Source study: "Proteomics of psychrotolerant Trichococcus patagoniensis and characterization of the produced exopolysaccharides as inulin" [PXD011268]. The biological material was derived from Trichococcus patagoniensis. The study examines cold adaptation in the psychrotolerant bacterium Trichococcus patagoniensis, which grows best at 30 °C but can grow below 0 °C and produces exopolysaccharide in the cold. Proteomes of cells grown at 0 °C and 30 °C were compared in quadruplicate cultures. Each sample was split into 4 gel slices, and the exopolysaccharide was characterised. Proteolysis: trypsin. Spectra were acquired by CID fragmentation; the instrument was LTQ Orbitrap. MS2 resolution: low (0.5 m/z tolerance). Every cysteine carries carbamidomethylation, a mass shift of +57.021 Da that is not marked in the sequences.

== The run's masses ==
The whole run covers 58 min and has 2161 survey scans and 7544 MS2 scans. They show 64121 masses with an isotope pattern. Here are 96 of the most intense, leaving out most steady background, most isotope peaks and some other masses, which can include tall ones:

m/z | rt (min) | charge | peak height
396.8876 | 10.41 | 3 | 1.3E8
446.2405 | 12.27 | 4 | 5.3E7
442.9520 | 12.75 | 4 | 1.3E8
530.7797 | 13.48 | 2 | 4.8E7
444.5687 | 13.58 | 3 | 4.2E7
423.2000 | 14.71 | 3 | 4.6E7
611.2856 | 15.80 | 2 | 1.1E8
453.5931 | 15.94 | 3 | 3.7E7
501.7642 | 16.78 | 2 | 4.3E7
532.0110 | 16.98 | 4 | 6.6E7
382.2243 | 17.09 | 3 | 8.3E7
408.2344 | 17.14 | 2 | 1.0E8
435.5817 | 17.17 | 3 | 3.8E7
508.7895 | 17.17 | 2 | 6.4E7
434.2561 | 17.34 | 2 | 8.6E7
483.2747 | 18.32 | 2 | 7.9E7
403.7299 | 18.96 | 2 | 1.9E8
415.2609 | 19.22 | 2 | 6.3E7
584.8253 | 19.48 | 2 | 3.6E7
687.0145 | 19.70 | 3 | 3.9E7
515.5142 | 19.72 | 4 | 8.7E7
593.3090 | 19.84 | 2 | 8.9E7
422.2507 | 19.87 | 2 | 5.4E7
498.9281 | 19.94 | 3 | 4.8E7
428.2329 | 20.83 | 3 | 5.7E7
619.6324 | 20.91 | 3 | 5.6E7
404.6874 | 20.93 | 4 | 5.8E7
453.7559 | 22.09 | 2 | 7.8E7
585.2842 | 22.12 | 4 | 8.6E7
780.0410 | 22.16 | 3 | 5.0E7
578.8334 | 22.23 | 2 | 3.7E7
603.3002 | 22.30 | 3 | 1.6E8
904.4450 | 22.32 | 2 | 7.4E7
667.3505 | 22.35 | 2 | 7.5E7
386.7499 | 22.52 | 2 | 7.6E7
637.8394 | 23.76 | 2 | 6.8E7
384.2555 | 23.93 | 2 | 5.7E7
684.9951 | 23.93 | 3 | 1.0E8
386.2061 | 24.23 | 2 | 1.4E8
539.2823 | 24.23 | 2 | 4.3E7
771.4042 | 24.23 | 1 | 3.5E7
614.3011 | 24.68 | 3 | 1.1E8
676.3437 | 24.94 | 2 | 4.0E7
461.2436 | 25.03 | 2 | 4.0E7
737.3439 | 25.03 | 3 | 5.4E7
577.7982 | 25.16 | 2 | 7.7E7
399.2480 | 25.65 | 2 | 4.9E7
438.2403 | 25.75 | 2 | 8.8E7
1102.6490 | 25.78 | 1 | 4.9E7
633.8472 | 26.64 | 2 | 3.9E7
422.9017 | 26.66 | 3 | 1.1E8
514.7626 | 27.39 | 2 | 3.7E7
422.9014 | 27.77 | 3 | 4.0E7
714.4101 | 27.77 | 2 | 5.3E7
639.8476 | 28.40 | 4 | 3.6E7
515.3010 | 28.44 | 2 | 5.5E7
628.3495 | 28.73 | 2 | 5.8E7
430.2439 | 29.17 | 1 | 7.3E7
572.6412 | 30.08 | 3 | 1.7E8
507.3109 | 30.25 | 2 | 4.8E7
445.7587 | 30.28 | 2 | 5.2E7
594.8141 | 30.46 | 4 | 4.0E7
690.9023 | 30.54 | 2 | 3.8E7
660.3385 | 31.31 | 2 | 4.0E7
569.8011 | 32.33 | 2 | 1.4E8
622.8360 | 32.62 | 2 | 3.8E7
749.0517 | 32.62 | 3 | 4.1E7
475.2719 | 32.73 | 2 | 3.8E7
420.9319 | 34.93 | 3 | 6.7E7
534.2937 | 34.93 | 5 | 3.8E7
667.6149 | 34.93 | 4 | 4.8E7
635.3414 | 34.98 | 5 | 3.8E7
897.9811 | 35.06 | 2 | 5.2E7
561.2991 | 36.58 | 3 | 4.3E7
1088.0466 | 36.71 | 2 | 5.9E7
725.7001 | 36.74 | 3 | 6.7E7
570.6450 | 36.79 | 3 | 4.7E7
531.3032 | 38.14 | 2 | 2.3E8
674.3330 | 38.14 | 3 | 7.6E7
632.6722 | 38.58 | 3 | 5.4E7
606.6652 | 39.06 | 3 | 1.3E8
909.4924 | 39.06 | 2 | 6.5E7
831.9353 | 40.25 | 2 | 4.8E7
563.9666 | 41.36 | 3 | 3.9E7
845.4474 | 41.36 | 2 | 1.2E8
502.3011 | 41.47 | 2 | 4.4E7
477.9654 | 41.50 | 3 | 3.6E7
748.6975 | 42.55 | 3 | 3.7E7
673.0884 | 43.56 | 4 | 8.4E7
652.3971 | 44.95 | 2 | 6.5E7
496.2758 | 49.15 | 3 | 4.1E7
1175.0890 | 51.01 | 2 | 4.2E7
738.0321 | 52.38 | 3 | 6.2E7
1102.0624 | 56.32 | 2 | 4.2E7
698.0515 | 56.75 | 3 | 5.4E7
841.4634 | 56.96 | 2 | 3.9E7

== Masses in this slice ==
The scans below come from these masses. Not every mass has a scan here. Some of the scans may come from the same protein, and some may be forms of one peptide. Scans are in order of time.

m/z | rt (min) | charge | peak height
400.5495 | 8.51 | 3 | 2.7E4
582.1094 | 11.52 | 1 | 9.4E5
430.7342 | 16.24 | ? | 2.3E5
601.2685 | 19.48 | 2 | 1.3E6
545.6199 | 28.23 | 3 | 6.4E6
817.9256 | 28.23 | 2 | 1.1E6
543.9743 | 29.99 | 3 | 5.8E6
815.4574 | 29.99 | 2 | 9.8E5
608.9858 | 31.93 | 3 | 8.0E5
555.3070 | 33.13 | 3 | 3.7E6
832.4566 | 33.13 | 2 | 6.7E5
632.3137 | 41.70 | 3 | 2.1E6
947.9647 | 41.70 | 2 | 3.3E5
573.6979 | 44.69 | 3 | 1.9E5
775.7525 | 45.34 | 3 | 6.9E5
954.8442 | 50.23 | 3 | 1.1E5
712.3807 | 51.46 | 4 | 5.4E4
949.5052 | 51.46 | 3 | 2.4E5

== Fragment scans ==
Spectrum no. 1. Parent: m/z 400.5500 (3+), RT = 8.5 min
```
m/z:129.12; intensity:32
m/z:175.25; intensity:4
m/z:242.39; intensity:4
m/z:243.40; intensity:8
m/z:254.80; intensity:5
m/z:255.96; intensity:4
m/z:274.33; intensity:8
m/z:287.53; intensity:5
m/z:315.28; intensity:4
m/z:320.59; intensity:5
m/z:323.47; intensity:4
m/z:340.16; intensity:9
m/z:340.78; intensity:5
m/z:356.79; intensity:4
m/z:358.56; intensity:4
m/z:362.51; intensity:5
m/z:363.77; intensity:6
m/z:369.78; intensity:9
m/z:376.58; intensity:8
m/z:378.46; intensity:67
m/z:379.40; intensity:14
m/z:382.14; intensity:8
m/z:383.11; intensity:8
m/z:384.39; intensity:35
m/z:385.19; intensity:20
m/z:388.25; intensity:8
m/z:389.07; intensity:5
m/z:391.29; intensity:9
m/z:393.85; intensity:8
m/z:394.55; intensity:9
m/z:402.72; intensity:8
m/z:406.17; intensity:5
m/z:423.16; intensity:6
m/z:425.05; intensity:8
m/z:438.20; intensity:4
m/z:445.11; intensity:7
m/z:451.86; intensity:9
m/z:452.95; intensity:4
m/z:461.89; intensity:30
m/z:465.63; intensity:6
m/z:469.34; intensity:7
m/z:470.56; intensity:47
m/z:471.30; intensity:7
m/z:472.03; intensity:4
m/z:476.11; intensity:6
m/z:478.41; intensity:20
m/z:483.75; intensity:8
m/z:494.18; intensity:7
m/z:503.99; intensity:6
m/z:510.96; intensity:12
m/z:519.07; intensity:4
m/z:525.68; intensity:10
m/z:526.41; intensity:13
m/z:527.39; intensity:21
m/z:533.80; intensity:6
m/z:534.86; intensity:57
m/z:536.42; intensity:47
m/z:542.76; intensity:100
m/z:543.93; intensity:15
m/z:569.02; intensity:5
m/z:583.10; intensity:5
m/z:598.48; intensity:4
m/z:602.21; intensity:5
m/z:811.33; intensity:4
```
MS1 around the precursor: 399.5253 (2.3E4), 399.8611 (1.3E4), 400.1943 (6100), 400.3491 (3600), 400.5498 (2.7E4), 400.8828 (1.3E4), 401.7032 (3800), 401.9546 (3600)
Ion assignments: no assignments
Sequence: no reliable match

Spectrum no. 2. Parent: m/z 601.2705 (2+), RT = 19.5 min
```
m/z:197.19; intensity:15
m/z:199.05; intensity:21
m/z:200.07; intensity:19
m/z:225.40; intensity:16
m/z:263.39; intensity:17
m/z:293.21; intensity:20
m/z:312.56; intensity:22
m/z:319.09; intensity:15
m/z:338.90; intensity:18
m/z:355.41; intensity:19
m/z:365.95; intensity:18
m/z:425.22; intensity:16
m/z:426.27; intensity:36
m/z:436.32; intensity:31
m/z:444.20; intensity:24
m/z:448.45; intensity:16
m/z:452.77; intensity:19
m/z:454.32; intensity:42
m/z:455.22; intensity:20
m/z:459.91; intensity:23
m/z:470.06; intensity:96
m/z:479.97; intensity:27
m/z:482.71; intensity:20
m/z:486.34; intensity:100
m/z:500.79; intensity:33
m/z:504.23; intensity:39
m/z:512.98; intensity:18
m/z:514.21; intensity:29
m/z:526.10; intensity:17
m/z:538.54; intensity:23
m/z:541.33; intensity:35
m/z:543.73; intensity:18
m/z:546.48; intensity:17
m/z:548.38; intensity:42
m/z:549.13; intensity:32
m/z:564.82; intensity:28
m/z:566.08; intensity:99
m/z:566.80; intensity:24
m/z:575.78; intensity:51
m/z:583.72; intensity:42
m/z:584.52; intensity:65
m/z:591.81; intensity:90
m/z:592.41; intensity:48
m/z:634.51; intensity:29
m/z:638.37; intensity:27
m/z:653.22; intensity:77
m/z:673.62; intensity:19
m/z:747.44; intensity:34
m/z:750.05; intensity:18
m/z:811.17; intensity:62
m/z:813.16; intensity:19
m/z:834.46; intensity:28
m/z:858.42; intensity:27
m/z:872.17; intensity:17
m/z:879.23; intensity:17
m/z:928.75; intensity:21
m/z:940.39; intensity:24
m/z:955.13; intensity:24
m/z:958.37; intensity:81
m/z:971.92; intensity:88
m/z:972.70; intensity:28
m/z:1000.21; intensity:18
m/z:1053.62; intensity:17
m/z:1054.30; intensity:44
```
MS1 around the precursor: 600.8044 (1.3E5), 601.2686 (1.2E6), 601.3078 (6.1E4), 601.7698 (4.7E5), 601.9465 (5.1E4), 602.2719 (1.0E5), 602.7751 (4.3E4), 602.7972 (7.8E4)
Ion assignments: 566.08 is y(4); 653.22 is y(5) +S; 811.17 is y(7) +SA; 470.06 is y(8)^2 +Q; 1054.30 is y(9) +D; 591.81 is precursor-H2O^2
Sequence: FDQSASPMYR
Conf.: 99%

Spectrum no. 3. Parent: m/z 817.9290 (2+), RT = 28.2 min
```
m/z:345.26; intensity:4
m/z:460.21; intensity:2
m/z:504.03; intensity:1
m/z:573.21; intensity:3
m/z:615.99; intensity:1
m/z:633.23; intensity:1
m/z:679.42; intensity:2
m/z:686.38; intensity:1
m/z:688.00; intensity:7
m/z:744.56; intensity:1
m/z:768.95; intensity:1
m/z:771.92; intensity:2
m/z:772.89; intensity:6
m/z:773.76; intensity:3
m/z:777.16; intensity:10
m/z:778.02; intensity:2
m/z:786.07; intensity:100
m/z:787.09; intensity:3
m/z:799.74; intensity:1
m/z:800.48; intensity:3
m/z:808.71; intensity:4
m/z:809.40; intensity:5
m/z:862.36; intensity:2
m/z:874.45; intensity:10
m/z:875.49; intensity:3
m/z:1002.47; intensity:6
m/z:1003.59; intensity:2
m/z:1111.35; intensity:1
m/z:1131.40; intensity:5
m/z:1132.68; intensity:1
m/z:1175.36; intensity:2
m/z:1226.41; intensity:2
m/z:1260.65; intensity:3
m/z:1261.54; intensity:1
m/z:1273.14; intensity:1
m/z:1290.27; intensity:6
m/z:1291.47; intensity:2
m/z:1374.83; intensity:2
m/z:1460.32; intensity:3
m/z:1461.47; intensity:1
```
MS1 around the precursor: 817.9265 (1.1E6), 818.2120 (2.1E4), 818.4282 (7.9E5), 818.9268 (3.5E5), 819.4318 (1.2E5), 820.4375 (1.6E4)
Ion assignments: 345.26 is y(3) +AVR; 460.21 is y(4) +D; 573.21 is y(5) +L; 686.38 is y(6) +L; 874.45 is y(8) +TS; 1002.47 is y(9) +K; 1131.40 is y(10) +E; 1260.65 is y(11) +E; 688.00 is y(12)^2 +N; 862.36 is b(7); 1175.36 is b(10) +SLL; 808.71 is precursor-H2O^2; 875.49 is y(8)+i; 1003.59 is y(9)+i; 1261.54 is y(11)+i
Sequence: M[+15.9949]LNEEKTSLLDAVR
Conf.: 99%

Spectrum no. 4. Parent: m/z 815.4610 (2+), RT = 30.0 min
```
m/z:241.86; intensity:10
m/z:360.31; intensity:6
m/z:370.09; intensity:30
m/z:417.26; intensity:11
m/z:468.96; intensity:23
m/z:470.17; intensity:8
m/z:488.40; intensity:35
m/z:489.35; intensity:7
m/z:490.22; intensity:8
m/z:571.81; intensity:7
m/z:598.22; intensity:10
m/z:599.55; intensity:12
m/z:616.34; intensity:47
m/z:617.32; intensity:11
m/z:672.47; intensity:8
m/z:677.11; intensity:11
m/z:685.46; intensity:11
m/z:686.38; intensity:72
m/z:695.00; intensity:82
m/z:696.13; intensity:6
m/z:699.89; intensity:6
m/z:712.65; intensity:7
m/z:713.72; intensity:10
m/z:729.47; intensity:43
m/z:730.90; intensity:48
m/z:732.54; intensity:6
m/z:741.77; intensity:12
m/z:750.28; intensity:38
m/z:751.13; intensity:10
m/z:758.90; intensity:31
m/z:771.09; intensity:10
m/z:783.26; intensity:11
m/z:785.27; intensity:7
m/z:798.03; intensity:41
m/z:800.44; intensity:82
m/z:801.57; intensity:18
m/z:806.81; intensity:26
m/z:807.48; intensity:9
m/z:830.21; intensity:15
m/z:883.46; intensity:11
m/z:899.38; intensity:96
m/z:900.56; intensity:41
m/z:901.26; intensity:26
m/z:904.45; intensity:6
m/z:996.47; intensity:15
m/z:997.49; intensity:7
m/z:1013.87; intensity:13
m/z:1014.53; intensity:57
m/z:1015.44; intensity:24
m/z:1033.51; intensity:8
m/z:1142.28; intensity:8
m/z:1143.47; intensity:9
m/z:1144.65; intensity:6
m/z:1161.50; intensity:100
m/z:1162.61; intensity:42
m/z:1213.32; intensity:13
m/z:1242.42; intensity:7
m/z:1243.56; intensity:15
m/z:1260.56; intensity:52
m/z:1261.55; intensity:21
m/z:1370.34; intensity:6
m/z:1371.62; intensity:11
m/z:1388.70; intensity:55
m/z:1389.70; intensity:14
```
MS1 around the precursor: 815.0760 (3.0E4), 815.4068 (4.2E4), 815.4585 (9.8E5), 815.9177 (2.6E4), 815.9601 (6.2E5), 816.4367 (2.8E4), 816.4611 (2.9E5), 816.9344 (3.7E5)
Ion assignments: 417.26 is y(3) +NRK; 488.40 is y(4) +A; 729.47 is y(6) +LQ; 800.44 is y(7) +A; 899.38 is y(8) +V; 1014.53 is y(9) +D; 1161.50 is y(10) +F; 1260.56 is y(11) +V; 1388.70 is y(12) +Q; 695.00 is y(12)^2; 758.90 is y(13)^2 +Q; 241.86 is b(2) +IQ; 370.09 is b(3) +Q; 468.96 is b(4) +V; 830.21 is b(7) +FDV; 901.26 is b(8) +A; 1143.47 is y(10)-H2O; 1242.42 is y(11)-H2O; 1243.56 is y(11)-NH3; 1371.62 is y(12)-NH3; 883.46 is b(8)-H2O; 598.22 is b(5)-H2O or y(5)-H2O; 616.34 is y(5) or b(5); 996.47 is b(9)-H2O or y(9)-H2O; 489.35 is y(4)+i; 801.57 is y(7)+i; 900.56 is y(8)+i; 1015.44 is y(9)+i; 1162.61 is y(10)+i; 1261.55 is y(11)+i; 1389.70 is y(12)+i
Sequence: IQQVFDVALQANRK
Conf.: 99%

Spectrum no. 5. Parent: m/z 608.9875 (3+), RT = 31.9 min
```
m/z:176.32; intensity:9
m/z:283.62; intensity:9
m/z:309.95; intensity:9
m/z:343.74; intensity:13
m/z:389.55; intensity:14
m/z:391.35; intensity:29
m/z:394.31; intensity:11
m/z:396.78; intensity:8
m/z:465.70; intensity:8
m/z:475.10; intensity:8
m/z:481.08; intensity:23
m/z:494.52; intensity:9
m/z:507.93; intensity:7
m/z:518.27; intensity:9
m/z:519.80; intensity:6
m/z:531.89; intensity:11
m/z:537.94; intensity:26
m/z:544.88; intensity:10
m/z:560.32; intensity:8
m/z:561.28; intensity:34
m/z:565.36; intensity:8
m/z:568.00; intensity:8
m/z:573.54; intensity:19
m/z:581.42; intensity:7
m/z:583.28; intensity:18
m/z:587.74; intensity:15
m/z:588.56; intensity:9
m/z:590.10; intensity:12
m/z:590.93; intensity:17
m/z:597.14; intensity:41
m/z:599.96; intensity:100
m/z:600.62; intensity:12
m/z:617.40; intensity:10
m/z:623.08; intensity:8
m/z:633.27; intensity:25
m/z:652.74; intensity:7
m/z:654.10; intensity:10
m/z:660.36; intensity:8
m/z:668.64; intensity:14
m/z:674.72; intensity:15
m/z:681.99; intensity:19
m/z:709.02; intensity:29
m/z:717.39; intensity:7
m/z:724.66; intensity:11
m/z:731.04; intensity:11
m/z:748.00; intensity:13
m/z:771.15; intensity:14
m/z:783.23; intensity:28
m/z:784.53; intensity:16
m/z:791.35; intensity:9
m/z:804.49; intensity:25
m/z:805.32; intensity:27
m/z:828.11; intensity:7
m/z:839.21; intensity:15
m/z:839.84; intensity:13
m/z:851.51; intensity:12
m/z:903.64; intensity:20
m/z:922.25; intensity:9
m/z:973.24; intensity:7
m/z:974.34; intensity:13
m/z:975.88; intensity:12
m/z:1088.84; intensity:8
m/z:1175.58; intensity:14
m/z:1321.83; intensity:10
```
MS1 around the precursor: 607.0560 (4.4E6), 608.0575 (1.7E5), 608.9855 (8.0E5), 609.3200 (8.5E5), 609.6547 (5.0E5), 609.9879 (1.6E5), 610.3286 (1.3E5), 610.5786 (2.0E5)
Ion assignments: 391.35 is y(3) +PFK; 561.28 is y(5) +GI; 660.36 is y(6) +V; 903.64 is y(8) +NE; 748.00 is y(14)^2; 565.36 is y(16)^3 +QA; 851.51 is b(8); 583.28 is b(11)^2 +ANE; 633.27 is b(12)^2 +V; 1321.83 is b(13) +G; 839.84 is b(16)^2 +IPF; 709.02 is b(14)-H2O^2
Sequence: MQAAHAQLANEVGIPFK
Conf.: 99%

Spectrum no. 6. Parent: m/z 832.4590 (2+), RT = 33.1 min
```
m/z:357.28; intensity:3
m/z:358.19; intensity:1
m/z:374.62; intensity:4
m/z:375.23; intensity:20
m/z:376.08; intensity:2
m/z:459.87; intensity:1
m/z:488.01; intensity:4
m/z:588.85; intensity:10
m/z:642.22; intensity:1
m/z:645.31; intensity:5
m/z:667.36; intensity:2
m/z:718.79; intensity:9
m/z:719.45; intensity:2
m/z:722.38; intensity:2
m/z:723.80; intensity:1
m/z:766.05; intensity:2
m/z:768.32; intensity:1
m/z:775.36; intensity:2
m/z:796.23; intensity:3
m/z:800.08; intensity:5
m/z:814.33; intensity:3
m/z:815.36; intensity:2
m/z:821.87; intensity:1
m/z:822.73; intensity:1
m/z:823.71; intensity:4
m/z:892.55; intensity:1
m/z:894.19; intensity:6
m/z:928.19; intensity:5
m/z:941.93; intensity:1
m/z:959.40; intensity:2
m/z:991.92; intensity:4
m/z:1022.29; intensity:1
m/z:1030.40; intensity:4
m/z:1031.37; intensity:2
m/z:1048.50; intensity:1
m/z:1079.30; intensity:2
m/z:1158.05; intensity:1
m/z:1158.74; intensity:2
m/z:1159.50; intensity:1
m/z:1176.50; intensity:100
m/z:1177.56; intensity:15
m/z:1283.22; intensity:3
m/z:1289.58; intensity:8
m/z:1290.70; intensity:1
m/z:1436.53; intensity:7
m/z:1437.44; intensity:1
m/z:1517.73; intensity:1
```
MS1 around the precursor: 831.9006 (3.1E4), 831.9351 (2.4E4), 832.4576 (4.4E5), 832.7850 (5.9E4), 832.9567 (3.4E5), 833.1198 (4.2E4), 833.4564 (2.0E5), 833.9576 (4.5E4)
Ion assignments: 722.38 is y(6); 894.19 is y(8) +GD; 1079.30 is y(10) +GK; 1176.50 is y(11) +P; 588.85 is y(11)^2; 1289.58 is y(12) +I; 645.31 is y(12)^2; 1436.53 is y(13) +F; 718.79 is y(13)^2; 375.23 is b(3) +NIF; 488.01 is b(4) +I; 376.08 is b(3)+i; 1177.56 is y(11)+i; 1290.70 is y(12)+i; 1437.44 is y(13)+i
Sequence: NIFIPGKGDVIEYAK
Conf.: 99%

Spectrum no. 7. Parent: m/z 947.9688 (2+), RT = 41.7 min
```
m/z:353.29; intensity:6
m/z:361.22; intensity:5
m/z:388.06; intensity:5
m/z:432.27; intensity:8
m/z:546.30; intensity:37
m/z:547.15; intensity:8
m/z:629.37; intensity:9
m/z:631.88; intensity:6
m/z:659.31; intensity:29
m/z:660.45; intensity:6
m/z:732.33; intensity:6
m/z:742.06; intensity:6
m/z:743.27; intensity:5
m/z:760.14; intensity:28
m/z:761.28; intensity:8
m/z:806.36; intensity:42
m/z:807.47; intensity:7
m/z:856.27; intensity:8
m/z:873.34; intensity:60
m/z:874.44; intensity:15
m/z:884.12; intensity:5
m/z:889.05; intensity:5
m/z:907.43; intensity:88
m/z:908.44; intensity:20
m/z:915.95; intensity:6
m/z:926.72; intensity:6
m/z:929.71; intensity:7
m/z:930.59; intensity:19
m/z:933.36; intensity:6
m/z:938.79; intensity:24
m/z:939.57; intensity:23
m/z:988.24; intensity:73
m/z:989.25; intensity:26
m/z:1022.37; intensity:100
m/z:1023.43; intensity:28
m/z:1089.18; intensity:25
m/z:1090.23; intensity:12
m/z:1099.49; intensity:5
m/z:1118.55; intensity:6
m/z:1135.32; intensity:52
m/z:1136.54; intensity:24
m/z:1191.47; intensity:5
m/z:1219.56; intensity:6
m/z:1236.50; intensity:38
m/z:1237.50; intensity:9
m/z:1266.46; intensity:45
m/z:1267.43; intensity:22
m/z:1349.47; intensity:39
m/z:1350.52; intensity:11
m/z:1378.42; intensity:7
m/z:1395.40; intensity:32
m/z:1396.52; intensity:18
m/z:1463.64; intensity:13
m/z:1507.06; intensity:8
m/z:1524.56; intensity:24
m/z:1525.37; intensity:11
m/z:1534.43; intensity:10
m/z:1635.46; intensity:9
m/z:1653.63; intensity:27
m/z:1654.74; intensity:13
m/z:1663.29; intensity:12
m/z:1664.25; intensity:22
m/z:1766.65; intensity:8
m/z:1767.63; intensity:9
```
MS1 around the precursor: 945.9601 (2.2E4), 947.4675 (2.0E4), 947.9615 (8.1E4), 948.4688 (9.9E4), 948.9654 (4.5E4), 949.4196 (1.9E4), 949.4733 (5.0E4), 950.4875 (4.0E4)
Ion assignments: 361.22 is y(3) +EGR; 432.27 is y(4) +A; 546.30 is y(5) +N; 659.31 is y(6) +I; 806.36 is y(7) +F; 907.43 is y(8) +T; 1022.37 is y(9) +D; 1135.32 is y(10) +L; 1266.46 is y(11) +M; 1395.40 is y(12) +E; 1524.56 is y(13) +E; 1653.63 is y(14) +E; 1766.65 is y(15) +I; 884.12 is y(15)^2; 629.37 is b(5); 760.14 is b(6) +M; 873.34 is b(7) +L; 988.24 is b(8) +D; 1089.18 is b(9) +T; 1236.50 is b(10) +F; 1349.47 is b(11) +I; 1463.64 is b(12) +N; 1534.43 is b(13) +A; 1118.55 is y(10)-NH3; 1378.42 is y(12)-NH3; 353.29 is b(3)-H2O; 742.06 is b(6)-H2O; 856.27 is b(7)-NH3; 1219.56 is b(10)-NH3; 938.79 is precursor-H2O^2; 547.15 is y(5)+i; 660.45 is y(6)+i; 761.28 is b(6)+i; 807.47 is y(7)+i; 874.44 is b(7)+i; 908.44 is y(8)+i; 989.25 is b(8)+i; 1023.43 is y(9)+i; 1090.23 is b(9)+i; 1237.50 is b(10)+i; 1267.43 is y(11)+i; 1350.52 is b(11)+i; 1396.52 is y(12)+i; 1525.37 is y(13)+i; 1654.74 is y(14)+i; 1767.63 is y(15)+i
Sequence: KIEEEMLDTFINAEGR
Conf.: 99%

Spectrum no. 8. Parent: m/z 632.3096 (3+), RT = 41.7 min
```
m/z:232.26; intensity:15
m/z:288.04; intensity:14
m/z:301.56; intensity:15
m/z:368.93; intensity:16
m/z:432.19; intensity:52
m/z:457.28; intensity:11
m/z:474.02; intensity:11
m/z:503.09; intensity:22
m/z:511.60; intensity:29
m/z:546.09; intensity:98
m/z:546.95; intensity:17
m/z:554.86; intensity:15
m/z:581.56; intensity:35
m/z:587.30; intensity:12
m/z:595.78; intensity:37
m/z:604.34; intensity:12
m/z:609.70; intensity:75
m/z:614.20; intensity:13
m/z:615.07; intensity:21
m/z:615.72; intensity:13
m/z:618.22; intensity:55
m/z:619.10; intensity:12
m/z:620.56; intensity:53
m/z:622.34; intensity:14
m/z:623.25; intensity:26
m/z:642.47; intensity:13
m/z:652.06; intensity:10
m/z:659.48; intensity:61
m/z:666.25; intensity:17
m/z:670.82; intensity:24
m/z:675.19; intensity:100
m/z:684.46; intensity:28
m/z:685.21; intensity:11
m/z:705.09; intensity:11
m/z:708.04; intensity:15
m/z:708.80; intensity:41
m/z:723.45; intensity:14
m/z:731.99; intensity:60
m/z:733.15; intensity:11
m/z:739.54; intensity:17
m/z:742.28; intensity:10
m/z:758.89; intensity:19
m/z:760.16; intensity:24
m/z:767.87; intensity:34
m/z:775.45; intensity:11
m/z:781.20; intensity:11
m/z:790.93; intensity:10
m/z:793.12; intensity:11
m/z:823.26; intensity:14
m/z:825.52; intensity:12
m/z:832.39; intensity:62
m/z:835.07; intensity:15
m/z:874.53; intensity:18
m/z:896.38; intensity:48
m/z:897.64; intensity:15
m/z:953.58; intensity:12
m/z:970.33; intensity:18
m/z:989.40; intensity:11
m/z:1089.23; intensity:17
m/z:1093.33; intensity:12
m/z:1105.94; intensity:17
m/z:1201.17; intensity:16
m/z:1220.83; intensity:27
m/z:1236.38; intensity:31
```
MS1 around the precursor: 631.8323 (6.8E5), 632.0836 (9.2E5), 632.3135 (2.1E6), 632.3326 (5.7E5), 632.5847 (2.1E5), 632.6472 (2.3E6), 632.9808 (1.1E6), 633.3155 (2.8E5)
Same neutral mass as scan 7, in a different charge state and at about the same time. Shared peaks include that scan's b(6), b(9), b(10), y(4), y(5) and y(6).
Ion assignments: 432.19 is y(4); 546.09 is y(5) +N; 659.48 is y(6) +I; 511.60 is y(9)^2 +DTF; 760.16 is b(6); 1089.23 is b(9) +LDT; 1236.38 is b(10) +F; 675.19 is b(11)^2 +I; 731.99 is b(12)^2 +N; 767.87 is b(13)^2 +A; 832.39 is b(14)^2 +E; 742.28 is b(6)-H2O; 970.33 is b(8)-H2O; 609.70 is b(10)-H2O^2; 666.25 is b(11)-H2O^2; 723.45 is b(12)-H2O^2; 758.89 is b(13)-H2O^2; 823.26 is b(14)-H2O^2; 546.95 is y(5)+i
Sequence: KIEEEMLDTFINAEGR
Conf.: 98%

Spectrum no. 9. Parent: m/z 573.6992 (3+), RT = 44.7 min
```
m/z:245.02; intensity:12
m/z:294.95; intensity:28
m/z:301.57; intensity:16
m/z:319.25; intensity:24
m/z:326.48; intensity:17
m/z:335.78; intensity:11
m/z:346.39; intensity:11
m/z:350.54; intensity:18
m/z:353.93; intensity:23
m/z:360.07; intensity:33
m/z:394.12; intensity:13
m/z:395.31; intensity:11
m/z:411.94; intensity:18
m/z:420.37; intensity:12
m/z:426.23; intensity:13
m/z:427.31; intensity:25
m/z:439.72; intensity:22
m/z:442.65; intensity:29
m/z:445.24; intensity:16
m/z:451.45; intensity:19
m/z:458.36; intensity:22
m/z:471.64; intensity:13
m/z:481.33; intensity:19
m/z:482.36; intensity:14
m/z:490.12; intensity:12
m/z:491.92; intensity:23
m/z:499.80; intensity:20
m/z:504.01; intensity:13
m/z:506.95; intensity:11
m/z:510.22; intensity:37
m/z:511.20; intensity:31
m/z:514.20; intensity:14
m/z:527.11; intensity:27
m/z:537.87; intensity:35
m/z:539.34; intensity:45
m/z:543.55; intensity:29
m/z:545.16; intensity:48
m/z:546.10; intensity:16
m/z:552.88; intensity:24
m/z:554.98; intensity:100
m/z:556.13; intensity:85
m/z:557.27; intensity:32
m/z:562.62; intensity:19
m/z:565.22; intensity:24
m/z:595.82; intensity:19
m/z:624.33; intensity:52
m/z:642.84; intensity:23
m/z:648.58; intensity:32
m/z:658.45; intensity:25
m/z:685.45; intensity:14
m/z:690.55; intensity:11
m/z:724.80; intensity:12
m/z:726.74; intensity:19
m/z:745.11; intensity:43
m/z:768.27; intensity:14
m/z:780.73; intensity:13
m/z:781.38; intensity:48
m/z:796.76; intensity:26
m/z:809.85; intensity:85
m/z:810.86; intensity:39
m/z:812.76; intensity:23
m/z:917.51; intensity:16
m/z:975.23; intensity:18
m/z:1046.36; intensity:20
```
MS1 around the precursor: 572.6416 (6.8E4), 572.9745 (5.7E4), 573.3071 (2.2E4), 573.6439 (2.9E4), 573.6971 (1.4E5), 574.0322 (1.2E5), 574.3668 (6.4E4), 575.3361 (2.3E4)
Ion assignments: 360.07 is y(3) +NVK; 685.45 is y(6) +LLV; 499.80 is y(9)^2 +TPD; 624.33 is b(6); 394.12 is b(4)-H2O; 411.94 is b(8)^2 or b(4)
Sequence: LGKLVLPTPDLLVNVK
Conf.: 90%

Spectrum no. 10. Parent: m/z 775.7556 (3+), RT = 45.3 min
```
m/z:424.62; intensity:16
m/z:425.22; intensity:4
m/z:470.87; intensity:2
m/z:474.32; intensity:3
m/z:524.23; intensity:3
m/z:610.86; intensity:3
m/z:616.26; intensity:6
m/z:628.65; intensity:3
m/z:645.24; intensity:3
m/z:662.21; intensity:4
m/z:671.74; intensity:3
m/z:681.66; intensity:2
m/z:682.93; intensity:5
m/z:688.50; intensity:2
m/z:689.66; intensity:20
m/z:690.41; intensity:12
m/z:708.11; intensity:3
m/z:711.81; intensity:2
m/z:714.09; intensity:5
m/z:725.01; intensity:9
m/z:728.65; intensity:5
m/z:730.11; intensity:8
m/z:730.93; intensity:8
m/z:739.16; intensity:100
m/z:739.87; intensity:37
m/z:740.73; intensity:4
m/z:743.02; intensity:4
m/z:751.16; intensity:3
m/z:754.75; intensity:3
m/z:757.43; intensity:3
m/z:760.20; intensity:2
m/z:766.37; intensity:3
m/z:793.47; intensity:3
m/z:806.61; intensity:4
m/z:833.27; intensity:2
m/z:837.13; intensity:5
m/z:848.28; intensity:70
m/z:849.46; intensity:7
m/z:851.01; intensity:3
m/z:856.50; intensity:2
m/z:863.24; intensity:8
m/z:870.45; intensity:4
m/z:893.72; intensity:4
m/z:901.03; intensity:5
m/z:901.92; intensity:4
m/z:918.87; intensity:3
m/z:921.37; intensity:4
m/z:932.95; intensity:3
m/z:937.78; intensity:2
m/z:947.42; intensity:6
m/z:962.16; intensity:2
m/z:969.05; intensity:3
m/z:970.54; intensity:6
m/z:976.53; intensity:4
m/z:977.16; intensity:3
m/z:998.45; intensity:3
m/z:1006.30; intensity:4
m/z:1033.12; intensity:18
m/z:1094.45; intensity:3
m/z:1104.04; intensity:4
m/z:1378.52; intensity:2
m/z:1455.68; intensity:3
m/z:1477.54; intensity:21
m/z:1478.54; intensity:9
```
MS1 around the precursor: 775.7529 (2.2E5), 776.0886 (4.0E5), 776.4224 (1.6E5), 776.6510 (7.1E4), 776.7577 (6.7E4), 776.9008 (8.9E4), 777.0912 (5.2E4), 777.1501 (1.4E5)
Ion assignments: 524.23 is y(4); 751.16 is y(6) +VQ; 848.28 is y(7) +P; 424.62 is y(7)^2; 947.42 is y(8) +V; 1094.45 is y(9) +F; 1455.68 is y(12) +PTY; 863.24 is y(14)^2 +LR; 976.53 is y(16)^2 +NL; 1033.12 is y(17)^2 +I; 870.45 is b(7); 616.26 is b(10)^2 +PTY; 1378.52 is b(11) +F; 689.66 is b(11)^2; 1477.54 is b(12) +V; 739.16 is b(12)^2; 730.11 is b(12)-H2O^2; 849.46 is y(7)+i; 1478.54 is b(12)+i
Sequence: LM[+15.9949]INLLRPTYFVPVQGEYR
Conf.: 99%

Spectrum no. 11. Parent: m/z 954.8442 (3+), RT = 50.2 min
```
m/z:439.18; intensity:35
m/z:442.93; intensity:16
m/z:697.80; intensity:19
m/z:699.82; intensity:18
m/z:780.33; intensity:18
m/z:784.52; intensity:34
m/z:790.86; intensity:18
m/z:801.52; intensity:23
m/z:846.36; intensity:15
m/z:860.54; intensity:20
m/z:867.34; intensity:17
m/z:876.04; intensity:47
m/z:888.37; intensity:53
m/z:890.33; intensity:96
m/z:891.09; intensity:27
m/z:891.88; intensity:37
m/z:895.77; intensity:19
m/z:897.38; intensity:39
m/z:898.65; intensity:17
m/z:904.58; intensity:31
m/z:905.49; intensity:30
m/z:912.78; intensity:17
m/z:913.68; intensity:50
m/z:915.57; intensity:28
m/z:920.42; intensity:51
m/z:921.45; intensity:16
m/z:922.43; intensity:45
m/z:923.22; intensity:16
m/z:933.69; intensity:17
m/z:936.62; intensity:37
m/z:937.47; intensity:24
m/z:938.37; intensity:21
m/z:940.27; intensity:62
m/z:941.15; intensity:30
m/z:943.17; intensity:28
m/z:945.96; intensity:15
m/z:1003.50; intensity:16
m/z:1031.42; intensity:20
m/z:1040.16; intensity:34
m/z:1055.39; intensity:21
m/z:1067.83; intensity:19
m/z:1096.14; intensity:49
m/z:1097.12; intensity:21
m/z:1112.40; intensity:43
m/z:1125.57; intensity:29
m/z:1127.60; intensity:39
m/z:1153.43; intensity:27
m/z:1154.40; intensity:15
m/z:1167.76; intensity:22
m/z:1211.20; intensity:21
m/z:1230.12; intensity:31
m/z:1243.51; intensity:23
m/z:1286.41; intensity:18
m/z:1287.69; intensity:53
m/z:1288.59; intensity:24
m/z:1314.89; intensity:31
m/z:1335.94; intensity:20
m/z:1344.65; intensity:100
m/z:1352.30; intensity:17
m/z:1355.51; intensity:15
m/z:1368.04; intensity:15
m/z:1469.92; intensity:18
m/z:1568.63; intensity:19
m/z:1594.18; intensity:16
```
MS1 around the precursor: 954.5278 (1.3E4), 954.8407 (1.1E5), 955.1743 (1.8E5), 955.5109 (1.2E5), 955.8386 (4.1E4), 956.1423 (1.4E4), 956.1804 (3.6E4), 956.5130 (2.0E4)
Ion assignments: 784.52 is y(7); 1055.39 is y(10) +VGD; 1112.40 is y(11) +G; 699.82 is y(14)^2 +DGI; 801.52 is b(7); 790.86 is b(15)^2; 876.04 is b(17)^2 +GI; 904.58 is b(18)^2 +G; 1040.16 is b(21)^2 +VGD; 1344.65 is b(27)^2; 1335.94 is b(27)-H2O^2
Sequence: MHM[+15.9949]TGQVPAGNVLIDGIGVGDIGNIVLR
Conf.: 50%
Lower-ranked matches: M[+15.9949]HMTGQVPAGNVLIDGIGVGDIGNIVLR, probability 40%
Same sequence; the site is what is uncertain.

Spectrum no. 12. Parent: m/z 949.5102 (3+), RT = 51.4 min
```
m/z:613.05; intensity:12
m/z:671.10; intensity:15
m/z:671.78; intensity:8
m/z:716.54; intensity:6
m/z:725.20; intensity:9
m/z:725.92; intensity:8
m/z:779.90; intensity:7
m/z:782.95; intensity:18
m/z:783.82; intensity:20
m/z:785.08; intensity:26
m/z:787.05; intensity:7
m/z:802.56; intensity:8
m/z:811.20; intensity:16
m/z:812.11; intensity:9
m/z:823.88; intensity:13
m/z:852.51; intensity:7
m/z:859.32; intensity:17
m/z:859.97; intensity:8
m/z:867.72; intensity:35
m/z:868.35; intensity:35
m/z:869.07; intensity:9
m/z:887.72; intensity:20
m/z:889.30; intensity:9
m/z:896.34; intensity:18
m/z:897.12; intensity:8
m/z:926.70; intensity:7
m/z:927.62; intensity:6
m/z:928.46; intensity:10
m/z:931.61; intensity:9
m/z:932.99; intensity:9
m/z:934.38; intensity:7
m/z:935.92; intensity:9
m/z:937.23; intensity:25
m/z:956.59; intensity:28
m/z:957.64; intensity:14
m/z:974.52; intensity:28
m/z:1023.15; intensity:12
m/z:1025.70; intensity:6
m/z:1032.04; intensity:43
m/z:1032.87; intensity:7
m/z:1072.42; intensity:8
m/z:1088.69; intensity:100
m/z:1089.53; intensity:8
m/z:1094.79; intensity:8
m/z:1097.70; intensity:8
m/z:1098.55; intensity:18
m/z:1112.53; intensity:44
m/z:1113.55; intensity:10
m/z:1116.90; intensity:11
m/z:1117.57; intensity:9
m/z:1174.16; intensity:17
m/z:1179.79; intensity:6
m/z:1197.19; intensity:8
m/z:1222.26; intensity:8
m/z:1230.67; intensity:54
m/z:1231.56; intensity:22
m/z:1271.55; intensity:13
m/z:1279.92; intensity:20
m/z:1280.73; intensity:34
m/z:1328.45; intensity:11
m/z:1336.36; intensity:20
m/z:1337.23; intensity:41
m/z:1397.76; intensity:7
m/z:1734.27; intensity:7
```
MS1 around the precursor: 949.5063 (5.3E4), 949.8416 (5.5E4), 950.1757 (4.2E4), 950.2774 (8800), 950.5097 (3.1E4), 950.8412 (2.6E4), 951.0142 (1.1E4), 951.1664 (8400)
Ion assignments: 671.10 is y(6); 1112.53 is y(11); 1397.76 is y(14) +DGI; 785.08 is b(7); 1336.36 is b(13); 725.20 is b(14)^2 +I; 782.95 is b(15)^2 +D; 811.20 is b(16)^2 +G; 867.72 is b(17)^2 +I; 896.34 is b(18)^2 +G; 974.52 is b(20)^2 +VG; 1088.69 is b(22)^2 +DI; 1116.90 is b(23)^2 +G; 1174.16 is b(24)^2 +N; 1230.67 is b(25)^2 +I; 1279.92 is b(26)^2 +V; 1032.04 is b(21)^2 or y(21)^2; 1113.55 is y(11)+i
Sequence: MHMTGQVPAGNVLIDGIGVGDIGNIVLR
Conf.: 99%

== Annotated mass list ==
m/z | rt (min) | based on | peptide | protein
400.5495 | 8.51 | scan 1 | unknown | -
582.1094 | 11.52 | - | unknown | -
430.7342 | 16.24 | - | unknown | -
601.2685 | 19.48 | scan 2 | FDQSASPMYR | rnj
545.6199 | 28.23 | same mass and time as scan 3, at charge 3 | M[+15.9949]LNEEKTSLLDAVR | Fe-S cluster assembly protein SufD (A0A2T5IIV9)
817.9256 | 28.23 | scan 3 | M[+15.9949]LNEEKTSLLDAVR | Fe-S cluster assembly protein SufD (A0A2T5IIV9)
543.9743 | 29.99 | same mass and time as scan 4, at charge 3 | IQQVFDVALQANRK | rnj
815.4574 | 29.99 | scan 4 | IQQVFDVALQANRK | rnj
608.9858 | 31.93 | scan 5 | MQAAHAQLANEVGIPFK | rnj
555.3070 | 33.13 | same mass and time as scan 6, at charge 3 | NIFIPGKGDVIEYAK | rnj
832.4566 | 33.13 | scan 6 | NIFIPGKGDVIEYAK | rnj
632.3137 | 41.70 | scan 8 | KIEEEMLDTFINAEGR | rnj
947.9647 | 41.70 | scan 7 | KIEEEMLDTFINAEGR | rnj
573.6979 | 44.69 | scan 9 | LGKLVLPTPDLLVNVK | rnj
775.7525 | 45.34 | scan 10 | LM[+15.9949]INLLRPTYFVPVQGEYR | rnj
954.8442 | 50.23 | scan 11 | MHM[+15.9949]TGQVPAGNVLIDGIGVGDIGNIVLR (site uncertain) | rnj
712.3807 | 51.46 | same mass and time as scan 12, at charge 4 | MHMTGQVPAGNVLIDGIGVGDIGNIVLR | rnj
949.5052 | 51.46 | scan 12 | MHMTGQVPAGNVLIDGIGVGDIGNIVLR | rnj

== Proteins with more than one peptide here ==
- Scans 2, 4, 5, 6, 7, 8, 9, 10, 11 and 12: 8 peptides of Ribonuclease J (rnj, A0A2T5IRE2). These scans cover residues 163-172, 207-222, 235-248, 266-281, 373-423 and 426-453 of its 559 residues.